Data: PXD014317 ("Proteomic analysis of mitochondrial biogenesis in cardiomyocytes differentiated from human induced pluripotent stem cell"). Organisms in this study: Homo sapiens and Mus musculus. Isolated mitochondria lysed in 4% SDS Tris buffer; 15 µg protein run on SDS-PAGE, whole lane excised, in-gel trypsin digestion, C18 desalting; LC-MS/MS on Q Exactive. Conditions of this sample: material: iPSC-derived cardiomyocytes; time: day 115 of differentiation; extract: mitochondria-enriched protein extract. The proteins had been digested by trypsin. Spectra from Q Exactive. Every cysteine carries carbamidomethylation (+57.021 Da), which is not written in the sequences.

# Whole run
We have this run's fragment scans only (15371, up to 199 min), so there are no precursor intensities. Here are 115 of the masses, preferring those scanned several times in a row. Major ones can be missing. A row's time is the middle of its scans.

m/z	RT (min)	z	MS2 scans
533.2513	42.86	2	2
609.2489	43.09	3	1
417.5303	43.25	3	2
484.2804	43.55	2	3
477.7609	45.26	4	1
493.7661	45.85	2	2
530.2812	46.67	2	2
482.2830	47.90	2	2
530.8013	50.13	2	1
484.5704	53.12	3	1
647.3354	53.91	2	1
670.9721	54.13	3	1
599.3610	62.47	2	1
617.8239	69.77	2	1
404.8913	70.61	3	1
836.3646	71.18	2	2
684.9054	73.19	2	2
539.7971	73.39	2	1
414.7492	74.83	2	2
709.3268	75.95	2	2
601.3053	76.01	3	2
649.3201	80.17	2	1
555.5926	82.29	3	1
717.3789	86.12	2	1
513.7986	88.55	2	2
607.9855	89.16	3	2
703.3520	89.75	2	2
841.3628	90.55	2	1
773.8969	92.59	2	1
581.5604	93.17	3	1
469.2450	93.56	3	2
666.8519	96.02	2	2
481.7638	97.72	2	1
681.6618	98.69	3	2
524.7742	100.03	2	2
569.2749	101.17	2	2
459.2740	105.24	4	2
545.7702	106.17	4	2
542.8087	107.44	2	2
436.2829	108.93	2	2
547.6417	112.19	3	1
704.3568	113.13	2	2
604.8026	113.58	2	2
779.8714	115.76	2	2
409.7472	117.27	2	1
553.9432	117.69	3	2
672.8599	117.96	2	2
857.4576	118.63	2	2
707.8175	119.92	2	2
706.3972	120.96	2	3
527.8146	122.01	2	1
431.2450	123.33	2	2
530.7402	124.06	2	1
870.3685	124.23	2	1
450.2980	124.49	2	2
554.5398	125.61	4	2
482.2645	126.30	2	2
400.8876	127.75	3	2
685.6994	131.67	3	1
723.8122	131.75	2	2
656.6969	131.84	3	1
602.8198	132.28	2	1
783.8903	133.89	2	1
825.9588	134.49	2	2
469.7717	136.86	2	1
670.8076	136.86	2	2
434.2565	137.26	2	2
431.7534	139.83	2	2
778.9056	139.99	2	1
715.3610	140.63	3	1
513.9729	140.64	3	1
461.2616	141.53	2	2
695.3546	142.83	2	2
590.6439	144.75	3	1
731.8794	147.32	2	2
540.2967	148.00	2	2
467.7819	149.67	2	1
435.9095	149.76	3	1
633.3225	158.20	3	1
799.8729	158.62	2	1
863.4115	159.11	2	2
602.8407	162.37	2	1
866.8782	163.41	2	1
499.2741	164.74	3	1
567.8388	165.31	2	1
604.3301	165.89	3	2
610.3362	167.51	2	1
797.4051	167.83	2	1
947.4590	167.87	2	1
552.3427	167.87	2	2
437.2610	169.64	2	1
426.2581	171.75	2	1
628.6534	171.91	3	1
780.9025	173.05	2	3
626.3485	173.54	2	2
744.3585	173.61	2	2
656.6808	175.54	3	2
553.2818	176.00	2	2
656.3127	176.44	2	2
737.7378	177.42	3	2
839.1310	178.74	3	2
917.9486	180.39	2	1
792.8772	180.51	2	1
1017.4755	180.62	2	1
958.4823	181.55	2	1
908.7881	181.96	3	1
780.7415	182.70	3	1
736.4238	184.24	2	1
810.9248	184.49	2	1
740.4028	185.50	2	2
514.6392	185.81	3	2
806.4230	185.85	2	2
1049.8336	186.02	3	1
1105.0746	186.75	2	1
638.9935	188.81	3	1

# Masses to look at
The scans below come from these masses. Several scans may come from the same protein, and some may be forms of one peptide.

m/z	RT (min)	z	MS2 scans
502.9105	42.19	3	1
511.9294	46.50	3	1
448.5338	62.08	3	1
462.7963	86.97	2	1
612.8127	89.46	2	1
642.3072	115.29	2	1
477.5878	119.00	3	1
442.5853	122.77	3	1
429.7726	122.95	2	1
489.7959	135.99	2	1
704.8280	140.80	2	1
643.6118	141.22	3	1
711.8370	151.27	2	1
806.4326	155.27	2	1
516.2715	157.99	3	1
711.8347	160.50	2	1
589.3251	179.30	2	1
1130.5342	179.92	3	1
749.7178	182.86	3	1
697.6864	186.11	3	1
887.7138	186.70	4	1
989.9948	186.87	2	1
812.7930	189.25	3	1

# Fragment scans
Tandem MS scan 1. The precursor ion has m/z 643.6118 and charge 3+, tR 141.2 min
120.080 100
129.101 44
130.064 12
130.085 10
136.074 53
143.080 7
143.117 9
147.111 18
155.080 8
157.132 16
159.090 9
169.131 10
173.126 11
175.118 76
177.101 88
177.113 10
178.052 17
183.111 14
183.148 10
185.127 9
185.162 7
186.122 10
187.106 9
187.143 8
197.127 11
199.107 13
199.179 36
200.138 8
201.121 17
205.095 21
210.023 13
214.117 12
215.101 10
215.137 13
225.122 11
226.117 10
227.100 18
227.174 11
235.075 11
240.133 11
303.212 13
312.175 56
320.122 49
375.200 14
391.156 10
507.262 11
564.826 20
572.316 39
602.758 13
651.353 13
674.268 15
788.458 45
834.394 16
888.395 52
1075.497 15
Top candidate: GFDVASMM[+15.9949]SVTLSCDHR [toss-up]; else GFDVASM[+15.9949]MSVTLSCDHR [toss-up]
The fragments leave the site open.
Peak identities under the best match:
y1: 175.12
y2: 312.18
y5: 674.27
y7: 888.40
b2: 205.10
b3: 320.12
y10-NH3²⁺: 602.76
a2: 177.10
internal VT-CO: 173.13
internal VT-H2O: 183.11
internal SV: 187.11
internal TL-CO: 187.14
internal TL-H2O: 197.13
internal VT: 201.12
internal DV: 215.10
internal TL: 215.14
internal M[+15.9949]S: 235.08
immonium F: 120.08

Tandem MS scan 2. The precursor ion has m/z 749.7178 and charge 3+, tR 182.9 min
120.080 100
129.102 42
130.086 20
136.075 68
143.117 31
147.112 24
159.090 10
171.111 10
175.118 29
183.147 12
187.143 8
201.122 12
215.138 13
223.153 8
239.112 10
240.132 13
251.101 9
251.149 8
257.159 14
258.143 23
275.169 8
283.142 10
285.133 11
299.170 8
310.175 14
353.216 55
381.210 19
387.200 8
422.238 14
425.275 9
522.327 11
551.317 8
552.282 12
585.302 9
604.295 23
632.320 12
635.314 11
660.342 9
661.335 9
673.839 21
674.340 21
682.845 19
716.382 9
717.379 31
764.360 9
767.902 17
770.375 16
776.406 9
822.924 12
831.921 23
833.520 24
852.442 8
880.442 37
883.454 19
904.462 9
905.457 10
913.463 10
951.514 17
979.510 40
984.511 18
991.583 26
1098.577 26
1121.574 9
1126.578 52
Top candidate: RWNFIYVFHTLGQYFQK [near certain]
Peak identities:
y1: 147.11
y2: 275.17
y3: 422.24
y4: 585.30
y6: 770.38
y7: 883.45
y8: 984.51
y9: 1121.57
b4: 604.30
b5: 717.38
b6: 880.44
b7: 979.51
b8: 1126.58
b9²⁺: 632.32
b10²⁺: 682.85
b12²⁺: 767.90
b13²⁺: 831.92
b14²⁺: 913.46
y1-H2O: 129.10
y1-NH3: 130.09
y2-H2O: 257.16
y2-NH3: 258.14
y9-H2O²⁺: 552.28
b10-H2O²⁺: 673.84
b10-NH3²⁺: 674.34
b13-H2O²⁺: 822.92
b14-H2O²⁺: 904.46
a6: 852.44
a7: 951.51
a8: 1098.58
internal LG-CO: 143.12
internal LG: 171.11
internal TL-CO: 187.14
internal TL: 215.14
internal HT: 239.11
internal FH: 285.13
internal LGQ: 299.17
immonium F: 120.08
immonium Y: 136.08
immonium W: 159.09

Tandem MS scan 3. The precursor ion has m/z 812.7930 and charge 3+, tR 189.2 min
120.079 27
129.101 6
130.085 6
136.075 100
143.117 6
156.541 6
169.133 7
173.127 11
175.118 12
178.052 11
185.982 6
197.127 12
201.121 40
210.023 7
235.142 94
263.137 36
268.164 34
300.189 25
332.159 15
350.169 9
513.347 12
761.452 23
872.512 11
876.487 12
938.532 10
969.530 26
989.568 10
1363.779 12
Top candidate: YVSLVMPVALFNLIDTFPLRK [very likely]
Peak identities:
y4: 513.35
y6: 761.45
y7: 876.49
y8: 989.57
y11: 1363.78
y15²⁺: 872.51
b2: 263.14
b3: 350.17
y1-H2O: 129.10
y1-NH3: 130.09
b3-H2O: 332.16
a2: 235.14
internal PV-CO: 169.13
internal SL-CO: 173.13
internal PV: 197.13
internal SL: 201.12
internal PVA: 268.16
internal VSL: 300.19
immonium F: 120.08
immonium Y: 136.08

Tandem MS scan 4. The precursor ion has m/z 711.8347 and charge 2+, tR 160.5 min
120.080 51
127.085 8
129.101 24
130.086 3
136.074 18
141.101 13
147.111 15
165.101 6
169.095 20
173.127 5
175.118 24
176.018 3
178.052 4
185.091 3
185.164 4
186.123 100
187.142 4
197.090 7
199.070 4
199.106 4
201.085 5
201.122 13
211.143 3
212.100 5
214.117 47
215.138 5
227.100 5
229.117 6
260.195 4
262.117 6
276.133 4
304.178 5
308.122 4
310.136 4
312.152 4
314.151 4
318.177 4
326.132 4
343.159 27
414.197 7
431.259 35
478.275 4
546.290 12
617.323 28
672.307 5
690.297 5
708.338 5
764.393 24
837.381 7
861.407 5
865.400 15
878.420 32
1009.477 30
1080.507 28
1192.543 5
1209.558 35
Top candidate: NVEAMNFADIE[+14.0157]R [very likely]
Peak identities:
y1: 175.12
y2: 318.18
y3: 431.26
y4: 546.29
y5: 617.32
y6: 764.39
y7: 878.42
y8: 1009.48
y9: 1080.51
y10: 1209.56
b2: 214.12
b3: 343.16
b4: 414.20
y7-NH3: 861.41
y10-NH3: 1192.54
b2-NH3: 197.09
b3-NH3: 326.13
a2: 186.12
internal EA: 201.09
internal VE-CO: 201.12
internal VE: 229.12
internal NF: 262.12
immonium F: 120.08

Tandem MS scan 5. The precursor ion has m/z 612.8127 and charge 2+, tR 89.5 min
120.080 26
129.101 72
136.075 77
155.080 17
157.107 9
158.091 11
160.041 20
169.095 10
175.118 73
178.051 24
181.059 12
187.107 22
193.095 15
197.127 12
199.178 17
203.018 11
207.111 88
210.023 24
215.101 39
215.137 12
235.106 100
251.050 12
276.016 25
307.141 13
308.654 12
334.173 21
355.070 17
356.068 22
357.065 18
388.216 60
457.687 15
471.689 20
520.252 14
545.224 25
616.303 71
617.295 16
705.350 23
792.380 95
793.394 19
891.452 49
Top candidate: SFVVSAASATER [very likely]
Peak identities:
y1: 175.12
y7: 705.35
y8: 792.38
y9: 891.45
b2: 235.11
b3: 334.17
y1-H2O: 157.11
y1-NH3: 158.09
y6-H2O: 616.30
y6-H2O²⁺: 308.65
a2: 207.11
internal VS-H2O: 169.10
internal VS: 187.11
immonium F: 120.08

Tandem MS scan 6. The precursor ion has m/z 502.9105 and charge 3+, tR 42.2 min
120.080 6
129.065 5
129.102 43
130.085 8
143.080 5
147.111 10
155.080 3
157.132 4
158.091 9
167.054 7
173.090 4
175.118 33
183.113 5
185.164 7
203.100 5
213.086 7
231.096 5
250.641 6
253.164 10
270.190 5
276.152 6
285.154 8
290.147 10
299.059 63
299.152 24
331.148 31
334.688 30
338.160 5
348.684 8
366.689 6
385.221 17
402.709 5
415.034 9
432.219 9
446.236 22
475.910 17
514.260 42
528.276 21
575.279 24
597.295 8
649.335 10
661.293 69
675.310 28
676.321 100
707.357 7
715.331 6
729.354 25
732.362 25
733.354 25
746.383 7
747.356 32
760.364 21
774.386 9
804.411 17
Top candidate: SHSGLPGPLAEGNDR [toss-up]; else SSSPREMQKAEEK [long shot]
Different peptides fit this precursor.
Peak identities under the best match:
y1: 175.12
y2: 290.15
y6: 661.29
y6²⁺: 331.15
y7: 774.39
b8: 733.35
y1-NH3: 158.09

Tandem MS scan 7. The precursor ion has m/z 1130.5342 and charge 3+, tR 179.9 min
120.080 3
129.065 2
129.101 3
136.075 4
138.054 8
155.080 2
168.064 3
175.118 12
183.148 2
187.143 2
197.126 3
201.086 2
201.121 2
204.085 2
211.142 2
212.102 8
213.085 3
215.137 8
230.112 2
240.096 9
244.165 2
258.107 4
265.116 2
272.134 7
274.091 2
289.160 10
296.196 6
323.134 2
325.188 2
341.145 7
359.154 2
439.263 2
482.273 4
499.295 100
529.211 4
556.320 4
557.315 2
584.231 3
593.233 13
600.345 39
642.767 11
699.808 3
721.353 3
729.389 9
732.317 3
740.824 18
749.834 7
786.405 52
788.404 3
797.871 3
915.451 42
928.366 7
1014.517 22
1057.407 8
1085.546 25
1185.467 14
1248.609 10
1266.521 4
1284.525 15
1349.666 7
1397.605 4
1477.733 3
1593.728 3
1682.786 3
Top candidate: EIVHCCEEQVLTLATEQTYAVEGETPINR [near certain]
Peak identities:
y1: 175.12
y2: 289.16
y4: 499.30
y5: 600.35
y6: 729.39
y7: 786.41
y8: 915.45
y9: 1014.52
y10: 1085.55
y11: 1248.61
y12: 1349.67
y13: 1477.73
b7: 928.37
b8: 1057.41
b8²⁺: 529.21
b9: 1185.47
b9²⁺: 593.23
b10: 1284.53
b10²⁺: 642.77
b11: 1397.61
b12²⁺: 749.83
b14: 1682.79
y2-NH3: 272.13
y4-NH3: 482.27
b9-H2O²⁺: 584.23
b10-H2O: 1266.52
b12-H2O²⁺: 740.82
b13-H2O: 1593.73
b13-NH3²⁺: 797.87
a2: 215.14
internal PI-CO: 183.15
internal PI: 211.14
internal QT-H2O: 212.10
internal QT: 230.11
internal EQ-H2O: 240.10
internal EQ: 258.11
internal TY: 265.12
internal PIN: 325.19
internal TEQ-H2O: 341.15
internal TEQ: 359.15
immonium Y: 136.08

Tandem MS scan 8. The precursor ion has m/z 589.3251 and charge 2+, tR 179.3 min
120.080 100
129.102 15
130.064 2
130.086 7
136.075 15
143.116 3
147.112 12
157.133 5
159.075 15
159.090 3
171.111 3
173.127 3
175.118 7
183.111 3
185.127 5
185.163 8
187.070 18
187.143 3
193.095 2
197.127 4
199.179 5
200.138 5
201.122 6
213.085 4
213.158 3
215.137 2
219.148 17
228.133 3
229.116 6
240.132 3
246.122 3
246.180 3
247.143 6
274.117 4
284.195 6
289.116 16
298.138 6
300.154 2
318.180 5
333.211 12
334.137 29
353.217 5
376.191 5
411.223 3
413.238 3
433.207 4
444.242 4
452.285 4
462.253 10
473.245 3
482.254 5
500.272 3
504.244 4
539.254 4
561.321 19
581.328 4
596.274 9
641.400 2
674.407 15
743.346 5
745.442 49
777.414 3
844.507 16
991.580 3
Top candidate: IGFDAIMRVR [near certain]
Peak identities:
y1: 175.12
y4: 561.32
y5: 674.41
y6: 745.44
b2: 171.11
b3: 318.18
b4: 433.21
b5: 504.24
a2: 143.12
internal DAI: 300.15
internal FDA: 334.14
immonium F: 120.08

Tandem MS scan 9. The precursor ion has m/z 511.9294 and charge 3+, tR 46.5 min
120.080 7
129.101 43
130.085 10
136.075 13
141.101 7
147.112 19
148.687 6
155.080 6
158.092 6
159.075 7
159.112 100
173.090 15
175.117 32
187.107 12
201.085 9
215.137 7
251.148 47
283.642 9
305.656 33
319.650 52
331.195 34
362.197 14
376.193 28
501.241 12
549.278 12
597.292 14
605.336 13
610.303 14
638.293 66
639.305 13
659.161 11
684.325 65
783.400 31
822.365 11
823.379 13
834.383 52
Top candidate: TRENHLVSTFSSR [near certain]
Peak identities:
y1: 175.12
y5: 597.29
y6: 684.33
y7: 783.40
b4: 501.24
b5: 638.29
b5²⁺: 319.65
b6²⁺: 376.19
y1-NH3: 158.09
a5: 610.30
immonium F: 120.08

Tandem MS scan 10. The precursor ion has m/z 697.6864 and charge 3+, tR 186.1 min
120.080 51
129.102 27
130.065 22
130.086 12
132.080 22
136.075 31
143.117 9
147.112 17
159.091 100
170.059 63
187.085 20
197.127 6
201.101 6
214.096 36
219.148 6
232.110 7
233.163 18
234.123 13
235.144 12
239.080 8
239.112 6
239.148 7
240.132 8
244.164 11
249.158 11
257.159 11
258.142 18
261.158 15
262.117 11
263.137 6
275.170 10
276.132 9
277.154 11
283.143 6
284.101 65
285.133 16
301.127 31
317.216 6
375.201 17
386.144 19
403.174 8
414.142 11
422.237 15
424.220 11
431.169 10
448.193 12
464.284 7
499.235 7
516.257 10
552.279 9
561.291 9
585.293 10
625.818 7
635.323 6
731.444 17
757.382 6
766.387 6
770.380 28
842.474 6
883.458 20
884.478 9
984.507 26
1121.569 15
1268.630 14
Against scan 2, the neutral mass is about 156.09 Da lighter. Recurring here: that scan's y1, y2, y3, y4, y6, y7, y8 and y9. Shifted by that mass: that scan's b4 to 448.19 (b3 here).
Top candidate: WNFIYVFHTLGQYFQK [near certain]
Peak identities:
y1: 147.11
y2: 275.17
y3: 422.24
y4: 585.29
y6: 770.38
y7: 883.46
y8: 984.51
y9: 1121.57
y9²⁺: 561.29
y10: 1268.63
b2: 301.13
b3: 448.19
y1-H2O: 129.10
y1-NH3: 130.09
y2-H2O: 257.16
y2-NH3: 258.14
y9-H2O²⁺: 552.28
y10-H2O²⁺: 625.82
y12-NH3²⁺: 757.38
b2-NH3: 284.10
b3-NH3: 431.17
internal FI-CO: 233.16
internal NF-CO: 234.12
internal YV-CO: 235.14
internal HT: 239.11
internal IY-CO: 249.16
internal FI: 261.16
internal NF: 262.12
internal YV: 263.14
internal FQ: 276.13
internal IY: 277.15
internal FH: 285.13
internal NFI: 375.20
internal FIY: 424.22
immonium F: 120.08
immonium Y: 136.08
immonium W: 159.09

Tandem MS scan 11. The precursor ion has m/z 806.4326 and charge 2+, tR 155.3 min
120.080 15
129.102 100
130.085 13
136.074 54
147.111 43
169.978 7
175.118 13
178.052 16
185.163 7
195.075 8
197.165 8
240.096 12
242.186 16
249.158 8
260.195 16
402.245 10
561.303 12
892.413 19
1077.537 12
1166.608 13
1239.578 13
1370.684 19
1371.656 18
Top candidate: KLGFDEEGSLYILK [very likely]
Peak identities:
y1: 147.11
y2: 260.20
y10: 1166.61
y12: 1370.68
b2: 242.19
b5: 561.30
b11: 1239.58
y1-H2O: 129.10
y1-NH3: 130.09
immonium F: 120.08
immonium Y: 136.07

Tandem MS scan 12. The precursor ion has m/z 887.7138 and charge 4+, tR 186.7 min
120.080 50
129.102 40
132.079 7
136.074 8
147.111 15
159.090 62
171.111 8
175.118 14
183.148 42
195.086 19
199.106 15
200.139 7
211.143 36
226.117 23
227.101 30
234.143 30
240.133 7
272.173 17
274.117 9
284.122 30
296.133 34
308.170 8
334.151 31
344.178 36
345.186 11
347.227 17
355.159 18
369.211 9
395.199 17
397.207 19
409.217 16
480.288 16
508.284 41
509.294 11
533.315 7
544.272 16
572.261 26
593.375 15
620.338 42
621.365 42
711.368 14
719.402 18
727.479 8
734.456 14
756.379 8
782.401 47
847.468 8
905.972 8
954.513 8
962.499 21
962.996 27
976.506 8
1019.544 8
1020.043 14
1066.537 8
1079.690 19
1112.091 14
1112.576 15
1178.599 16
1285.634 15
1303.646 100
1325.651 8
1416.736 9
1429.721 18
Top candidate: AKGGEEPLPEGLFWLLVTGHIPTEEQVSWLSK [near certain]
Peak identities:
y1: 147.11
y2: 234.14
y3: 347.23
y4: 533.32
y5: 620.34
y6: 719.40
y7: 847.47
y8: 976.51
y11: 1303.65
y12: 1416.74
y16²⁺: 905.97
y17²⁺: 962.50
y19²⁺: 1112.09
b2: 200.14
b6: 572.26
b8: 782.40
b12: 1178.60
b13: 1325.65
b14²⁺: 756.38
b20³⁺: 711.37
y1-H2O: 129.10
y9-H2O²⁺: 544.27
y11-H2O: 1285.63
b3-NH3: 240.13
b3-H2O²⁺: 120.08
internal GL: 171.11
internal PL-CO: 183.15
internal GH: 195.09
internal PT: 199.11
internal PL: 211.14
internal EP: 227.10
internal SW: 274.12
internal PEG: 284.12
internal TGH: 296.13
internal GHI: 308.17
internal FW: 334.15
internal VTGH: 395.20
internal LPEG: 397.21
internal TGHI: 409.22
immonium W: 159.09
y17²⁺ 13C: 963.00

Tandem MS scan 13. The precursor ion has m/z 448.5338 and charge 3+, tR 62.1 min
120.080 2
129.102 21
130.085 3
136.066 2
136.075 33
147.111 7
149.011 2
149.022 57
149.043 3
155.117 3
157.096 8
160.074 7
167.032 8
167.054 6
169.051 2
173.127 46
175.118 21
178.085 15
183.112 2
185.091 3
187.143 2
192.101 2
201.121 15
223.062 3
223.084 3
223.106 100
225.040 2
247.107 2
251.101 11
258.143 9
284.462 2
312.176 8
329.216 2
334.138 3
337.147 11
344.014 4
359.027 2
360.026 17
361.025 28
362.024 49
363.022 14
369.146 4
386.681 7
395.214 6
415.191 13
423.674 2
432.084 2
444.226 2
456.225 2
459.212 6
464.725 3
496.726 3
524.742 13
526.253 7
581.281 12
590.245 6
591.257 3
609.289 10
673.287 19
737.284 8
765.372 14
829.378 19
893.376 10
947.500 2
Top candidate: SYTVGVM[+15.9949]MM[+15.9949]HR [very likely]; else SYTVGVMM[+15.9949]M[+15.9949]HR [long shot]
The fragments leave the site open.
Peak identities under the best match:
y1: 175.12
y2: 312.18
y3: 459.21
y4: 590.25
y5: 737.28
y5²⁺: 369.15
y7: 893.38
y8²⁺: 496.73
b2: 251.10
y3-CH4SO: 395.21
y4-CH4SO: 526.25
y5-CH4SO: 673.29
y5-CH4SO²⁺: 337.15
y7-CH4SO: 829.38
y8-CH4SO²⁺: 464.73
b3-H2O: 334.14
a2: 223.11
internal TVG: 258.14
immonium Y: 136.08

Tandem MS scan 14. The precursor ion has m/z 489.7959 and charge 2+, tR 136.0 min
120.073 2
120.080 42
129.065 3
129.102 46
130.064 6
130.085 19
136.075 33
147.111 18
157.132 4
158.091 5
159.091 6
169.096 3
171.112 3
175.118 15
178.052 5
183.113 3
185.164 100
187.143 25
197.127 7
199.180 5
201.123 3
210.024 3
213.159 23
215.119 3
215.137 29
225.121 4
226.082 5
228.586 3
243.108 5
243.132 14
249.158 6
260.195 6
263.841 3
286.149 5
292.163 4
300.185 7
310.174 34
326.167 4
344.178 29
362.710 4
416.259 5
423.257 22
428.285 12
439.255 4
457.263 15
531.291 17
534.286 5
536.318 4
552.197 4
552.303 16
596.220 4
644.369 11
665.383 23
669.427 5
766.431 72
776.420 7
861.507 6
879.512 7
Top candidate: VLTLELYK [near certain]
Peak identities:
y1: 147.11
y2: 310.17
y3: 423.26
y4: 552.30
y5: 665.38
y6: 766.43
y7: 879.51
b2: 213.16
y1-H2O: 129.10
y1-NH3: 130.09
y2-H2O: 292.16
y4-H2O: 534.29
y7-H2O: 861.51
a2: 185.16
internal LT-CO: 187.14
internal LT-H2O: 197.13
internal LT: 215.14
internal LE-H2O: 225.12
internal LE: 243.13
internal TLE-H2O: 326.17
internal TLE: 344.18
internal LTLE: 457.26
immonium Y: 136.08

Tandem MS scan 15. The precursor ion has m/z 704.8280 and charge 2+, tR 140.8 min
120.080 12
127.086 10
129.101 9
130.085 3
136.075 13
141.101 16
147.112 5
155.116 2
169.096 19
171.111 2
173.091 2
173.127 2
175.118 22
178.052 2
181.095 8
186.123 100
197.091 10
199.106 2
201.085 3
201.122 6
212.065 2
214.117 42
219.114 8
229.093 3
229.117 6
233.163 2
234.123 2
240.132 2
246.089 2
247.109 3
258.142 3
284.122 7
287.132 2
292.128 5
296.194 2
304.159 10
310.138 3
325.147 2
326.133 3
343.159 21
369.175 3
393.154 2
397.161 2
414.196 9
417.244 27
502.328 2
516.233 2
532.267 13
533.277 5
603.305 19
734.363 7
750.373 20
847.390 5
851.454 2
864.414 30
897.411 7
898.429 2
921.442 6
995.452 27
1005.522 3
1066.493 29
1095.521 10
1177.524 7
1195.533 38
Against scan 4, this peptide measures about 14.01 Da lighter. Shared peaks include scan 4's b2, b3, b4 and y1. Moved by the same mass: that scan's y2 to 304.16, y3 to 417.24, y4 to 532.27, y5 to 603.31, y6 to 750.37.
Top candidate: NVEAMNFADIER [near certain]
Peak identities:
y1: 175.12
y2: 304.16
y3: 417.24
y4: 532.27
y5: 603.31
y6: 750.37
y7: 864.41
y8: 995.45
y9: 1066.49
y10: 1195.53
b2: 214.12
b3: 343.16
b4: 414.20
y2-NH3: 287.13
y7-NH3: 847.39
y10-H2O: 1177.52
b2-NH3: 197.09
b3-H2O: 325.15
b3-NH3: 326.13
a2: 186.12
internal EA-CO: 173.09
internal EA: 201.09
internal VE-CO: 201.12
internal VE: 229.12
internal MN: 246.09
internal MNF: 393.15
immonium F: 120.08

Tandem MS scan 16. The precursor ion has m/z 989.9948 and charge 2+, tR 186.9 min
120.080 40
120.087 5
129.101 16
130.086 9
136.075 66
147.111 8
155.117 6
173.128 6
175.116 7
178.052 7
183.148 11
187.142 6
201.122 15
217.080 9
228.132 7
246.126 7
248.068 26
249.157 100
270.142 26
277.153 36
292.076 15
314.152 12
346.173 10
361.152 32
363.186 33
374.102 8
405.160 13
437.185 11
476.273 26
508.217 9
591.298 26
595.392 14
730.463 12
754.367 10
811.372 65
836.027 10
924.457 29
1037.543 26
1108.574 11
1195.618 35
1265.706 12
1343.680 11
Top candidate: YISCLFSALLGYDISEK [near certain]
Peak identities:
y1: 147.11
y3: 363.19
y4: 476.27
y5: 591.30
y6: 754.37
y7: 811.37
y8: 924.46
y9: 1037.54
y10: 1108.57
y11: 1195.62
b2: 277.15
y1-H2O: 129.10
y1-NH3: 130.09
b3-H2O: 346.17
a2: 249.16
internal IS-CO: 173.13
internal IS: 201.12
internal SE: 217.08
internal SC: 248.07
internal ISC: 361.15
internal SCLF: 508.22
immonium F: 120.08
immonium Y: 136.08

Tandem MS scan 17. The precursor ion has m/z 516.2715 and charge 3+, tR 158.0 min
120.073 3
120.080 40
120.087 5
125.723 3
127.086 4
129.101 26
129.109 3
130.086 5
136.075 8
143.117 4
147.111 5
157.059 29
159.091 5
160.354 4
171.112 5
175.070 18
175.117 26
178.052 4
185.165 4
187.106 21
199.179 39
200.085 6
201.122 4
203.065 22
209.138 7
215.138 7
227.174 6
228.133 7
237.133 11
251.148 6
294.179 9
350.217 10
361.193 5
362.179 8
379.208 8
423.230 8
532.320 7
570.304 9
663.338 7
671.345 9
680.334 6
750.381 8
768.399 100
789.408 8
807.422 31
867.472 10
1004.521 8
Top candidate: SDVQIHVPTFTFR [near certain]
Peak identities:
y1: 175.12
y3: 423.23
y4: 570.30
y5: 671.35
y6: 768.40
y7: 867.47
y8: 1004.52
b2: 203.07
b6: 680.33
y6-H2O: 750.38
a2: 175.07
internal HV-CO: 209.14
internal VQ: 228.13
internal HV: 237.13
internal IH: 251.15
internal IHV: 350.22
internal QIH: 379.21
immonium F: 120.08

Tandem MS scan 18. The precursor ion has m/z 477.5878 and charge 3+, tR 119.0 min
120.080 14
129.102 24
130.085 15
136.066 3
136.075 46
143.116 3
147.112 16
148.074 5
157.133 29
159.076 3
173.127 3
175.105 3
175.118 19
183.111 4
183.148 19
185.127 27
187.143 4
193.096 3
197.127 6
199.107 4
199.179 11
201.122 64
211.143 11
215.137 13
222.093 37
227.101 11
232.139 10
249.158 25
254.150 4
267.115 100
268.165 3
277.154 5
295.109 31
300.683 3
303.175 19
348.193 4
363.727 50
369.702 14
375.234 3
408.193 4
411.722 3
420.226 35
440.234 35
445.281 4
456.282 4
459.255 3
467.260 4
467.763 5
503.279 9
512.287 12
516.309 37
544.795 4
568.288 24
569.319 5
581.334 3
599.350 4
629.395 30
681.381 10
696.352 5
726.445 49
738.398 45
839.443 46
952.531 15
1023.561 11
Top candidate: MYIALTGLQHAGR [near certain]
Peak identities:
y1: 175.12
y2: 232.14
y3: 303.18
y4: 440.23
y5: 568.29
y6: 681.38
y7: 738.40
y7²⁺: 369.70
y8: 839.44
y8²⁺: 420.23
y9: 952.53
y10: 1023.56
y10²⁺: 512.29
b2: 295.11
b3: 408.19
y9-H2O²⁺: 467.76
y10-H2O²⁺: 503.28
a2: 267.12
internal IA-CO: 157.13
internal TG: 159.08
internal IA: 185.13
internal LT-CO: 187.14
internal LT-H2O: 197.13
internal LT: 215.14
internal YI-CO: 249.16
internal YI: 277.15
internal YIA: 348.19
immonium Y: 136.08

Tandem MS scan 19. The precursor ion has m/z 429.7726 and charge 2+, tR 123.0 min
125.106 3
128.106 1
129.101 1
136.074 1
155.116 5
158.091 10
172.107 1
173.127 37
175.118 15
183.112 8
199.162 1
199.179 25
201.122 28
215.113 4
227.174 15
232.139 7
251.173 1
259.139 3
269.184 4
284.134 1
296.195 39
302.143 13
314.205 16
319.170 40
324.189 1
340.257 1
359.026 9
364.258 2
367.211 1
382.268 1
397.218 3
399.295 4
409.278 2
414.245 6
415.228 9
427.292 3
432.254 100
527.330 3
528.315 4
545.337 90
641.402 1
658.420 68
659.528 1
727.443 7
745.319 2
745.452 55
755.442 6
Top candidate: LSLLLSGR [near certain]
Peak identities:
y1: 175.12
y2: 232.14
y3: 319.17
y4: 432.25
y5: 545.34
y6: 658.42
y7: 745.45
b2: 201.12
b3: 314.21
b4: 427.29
y1-NH3: 158.09
y2-NH3: 215.11
y3-NH3: 302.14
y4-H2O: 414.25
y4-NH3: 415.23
y5-H2O: 527.33
y5-NH3: 528.32
y7-H2O: 727.44
b2-H2O: 183.11
b3-H2O: 296.20
b4-H2O: 409.28
a2: 173.13
a4: 399.30
internal LL-CO: 199.18
internal LL: 227.17
internal LLL: 340.26

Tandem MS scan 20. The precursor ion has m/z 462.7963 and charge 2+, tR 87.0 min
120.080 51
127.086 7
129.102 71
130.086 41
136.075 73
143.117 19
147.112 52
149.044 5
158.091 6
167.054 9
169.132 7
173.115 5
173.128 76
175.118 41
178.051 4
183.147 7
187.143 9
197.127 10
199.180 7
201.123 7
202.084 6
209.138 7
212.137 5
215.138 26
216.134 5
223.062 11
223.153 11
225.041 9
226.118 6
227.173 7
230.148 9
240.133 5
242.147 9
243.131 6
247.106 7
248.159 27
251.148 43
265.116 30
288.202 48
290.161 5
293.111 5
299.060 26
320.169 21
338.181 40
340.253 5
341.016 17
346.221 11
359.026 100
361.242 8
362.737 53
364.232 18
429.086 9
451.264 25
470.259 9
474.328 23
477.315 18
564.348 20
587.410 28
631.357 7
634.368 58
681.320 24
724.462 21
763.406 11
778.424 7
Top candidate: SLHLLLTK [near certain]
Peak identities:
y1: 147.11
y2: 248.16
y3: 361.24
y4: 474.33
y5: 587.41
y6: 724.46
y6²⁺: 362.74
b2: 201.12
b3: 338.18
b4: 451.26
b5: 564.35
y1-H2O: 129.10
y1-NH3: 130.09
y2-H2O: 230.15
b3-H2O: 320.17
a2: 173.13
internal LHL: 364.23
internal LHLL: 477.32

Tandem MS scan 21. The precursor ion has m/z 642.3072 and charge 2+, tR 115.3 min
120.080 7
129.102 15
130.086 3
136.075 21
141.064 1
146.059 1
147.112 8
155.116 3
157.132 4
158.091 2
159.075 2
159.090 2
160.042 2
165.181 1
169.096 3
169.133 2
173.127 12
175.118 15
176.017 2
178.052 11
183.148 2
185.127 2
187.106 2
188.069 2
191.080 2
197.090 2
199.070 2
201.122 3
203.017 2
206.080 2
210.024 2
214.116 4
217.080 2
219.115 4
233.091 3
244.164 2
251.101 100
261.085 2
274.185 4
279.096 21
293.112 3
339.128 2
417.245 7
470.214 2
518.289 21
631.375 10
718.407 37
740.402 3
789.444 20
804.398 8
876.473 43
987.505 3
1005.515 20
Top candidate: DYESATLTEVR [near certain]
Peak identities:
y1: 175.12
y2: 274.19
y6: 718.41
y7: 789.44
y8: 876.47
y9: 1005.52
b2: 279.10
y1-NH3: 158.09
y9-H2O: 987.51
b2-H2O: 261.09
a2: 251.10
internal SA-H2O: 141.06
internal SA: 159.08
internal ES-H2O: 199.07
internal ES: 217.08
internal YE: 293.11
immonium Y: 136.08

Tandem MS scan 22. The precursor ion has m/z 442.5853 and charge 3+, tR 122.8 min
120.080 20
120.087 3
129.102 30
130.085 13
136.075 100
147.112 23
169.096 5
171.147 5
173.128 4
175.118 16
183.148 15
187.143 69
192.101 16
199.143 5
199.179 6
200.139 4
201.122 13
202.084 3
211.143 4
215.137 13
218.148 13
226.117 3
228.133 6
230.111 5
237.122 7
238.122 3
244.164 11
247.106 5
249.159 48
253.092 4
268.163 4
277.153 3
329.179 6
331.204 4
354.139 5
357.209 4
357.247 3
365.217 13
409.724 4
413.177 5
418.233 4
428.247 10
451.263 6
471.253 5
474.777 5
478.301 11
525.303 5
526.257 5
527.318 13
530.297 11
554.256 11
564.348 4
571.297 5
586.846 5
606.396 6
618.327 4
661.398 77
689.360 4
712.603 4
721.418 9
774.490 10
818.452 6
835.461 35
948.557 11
Top candidate: LYTLNDKLFAK [near certain]
Peak identities:
y1: 147.11
y2: 218.15
y3: 365.22
y4: 478.30
y5: 606.40
y6: 721.42
y7: 835.46
y7²⁺: 418.23
y8: 948.56
y8²⁺: 474.78
y9²⁺: 525.30
b2: 277.15
y1-H2O: 129.10
y1-NH3: 130.09
y2-H2O: 200.14
y2-NH3: 201.12
y7-NH3²⁺: 409.72
a2: 249.16
internal TL-CO: 187.14
internal TL: 215.14
internal LN: 228.13
internal TLN: 329.18
internal DKL: 357.21
internal LNDK: 471.25
immonium F: 120.08
immonium Y: 136.08

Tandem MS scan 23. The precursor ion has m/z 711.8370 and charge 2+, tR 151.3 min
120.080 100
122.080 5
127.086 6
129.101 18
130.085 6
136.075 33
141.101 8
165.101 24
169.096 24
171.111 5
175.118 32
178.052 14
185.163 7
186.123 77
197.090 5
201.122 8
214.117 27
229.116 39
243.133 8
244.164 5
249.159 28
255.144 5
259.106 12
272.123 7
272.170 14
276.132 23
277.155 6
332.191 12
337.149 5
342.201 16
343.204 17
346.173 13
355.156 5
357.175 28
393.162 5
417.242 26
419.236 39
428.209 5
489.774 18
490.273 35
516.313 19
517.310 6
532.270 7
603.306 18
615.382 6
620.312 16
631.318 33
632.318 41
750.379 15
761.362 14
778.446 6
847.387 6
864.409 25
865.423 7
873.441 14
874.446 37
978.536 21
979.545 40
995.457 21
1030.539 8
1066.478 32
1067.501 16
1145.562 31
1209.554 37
The same precursor as scan 4, but 9 min earlier. A modification may sit on another residue here, which would move the fragments between the two sites. Recurring here: that scan's b2, y1 and y10.
Top candidate: NVE[+14.0157]AMNFADIER [very likely]
Peak identities:
y1: 175.12
y3: 417.24
y4: 532.27
y5: 603.31
y6: 750.38
y7: 864.41
y8: 995.46
y9: 1066.48
y10: 1209.55
b2: 214.12
b3: 357.18
b4: 428.21
y7-NH3: 847.39
b2-NH3: 197.09
a2: 186.12
immonium F: 120.08

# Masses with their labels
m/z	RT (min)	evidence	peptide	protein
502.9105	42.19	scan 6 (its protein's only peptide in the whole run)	SHSGLPGPLAEGNDR (only a guess)	pol, if the peptide is right (rests on one peptide)
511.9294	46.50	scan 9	TRENHLVSTFSSR	PNPLA4
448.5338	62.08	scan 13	SYTVGVM[+15.9949]MM[+15.9949]HR (site uncertain)	SERPINH1
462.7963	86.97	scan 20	SLHLLLTK	POPDC2
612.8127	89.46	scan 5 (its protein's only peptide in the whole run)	SFVVSAASATER	PLEKHF1 (rests on one peptide)
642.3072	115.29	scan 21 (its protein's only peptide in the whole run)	DYESATLTEVR	Actn2 (rests on one peptide)
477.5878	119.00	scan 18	MYIALTGLQHAGR	ACAD9
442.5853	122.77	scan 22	LYTLNDKLFAK	POPDC2
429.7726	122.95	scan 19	LSLLLSGR	POPDC2
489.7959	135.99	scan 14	VLTLELYK	CKM
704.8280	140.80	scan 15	NVEAMNFADIER	DLST
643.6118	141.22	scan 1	GFDVASMM[+15.9949]SVTLSCDHR (site uncertain)	DLAT
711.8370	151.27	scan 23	NVE[+14.0157]AMNFADIER	DLST
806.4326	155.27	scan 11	KLGFDEEGSLYILK	CASQ2
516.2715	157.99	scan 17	SDVQIHVPTFTFR	PRKRA
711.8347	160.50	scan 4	NVEAMNFADIE[+14.0157]R	DLST
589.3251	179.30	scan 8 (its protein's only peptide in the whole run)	IGFDAIMRVR	SEC24D (rests on one peptide)
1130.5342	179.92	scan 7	EIVHCCEEQVLTLATEQTYAVEGETPINR	POPDC2
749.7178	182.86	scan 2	RWNFIYVFHTLGQYFQK	GPNMB
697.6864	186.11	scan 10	WNFIYVFHTLGQYFQK	GPNMB
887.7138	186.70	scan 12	AKGGEEPLPEGLFWLLVTGHIPTEEQVSWLSK	CS
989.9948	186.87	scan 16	YISCLFSALLGYDISEK	POPDC2
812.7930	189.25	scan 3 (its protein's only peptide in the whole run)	YVSLVMPVALFNLIDTFPLRK	SRPX (rests on one peptide)

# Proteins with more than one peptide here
- Scans 2 and 10: 2 peptides of Transmembrane glycoprotein NMB (GPNMB, Q14956). These scans cover residues 170-186 of its 572 residues.
- Scans 7, 16, 19, 20 and 22: 5 peptides of Popeye domain-containing protein 2 (POPDC2, Q9HBU9). These scans cover residues 128-164, 218-225 and 228-255 of its 364 residues.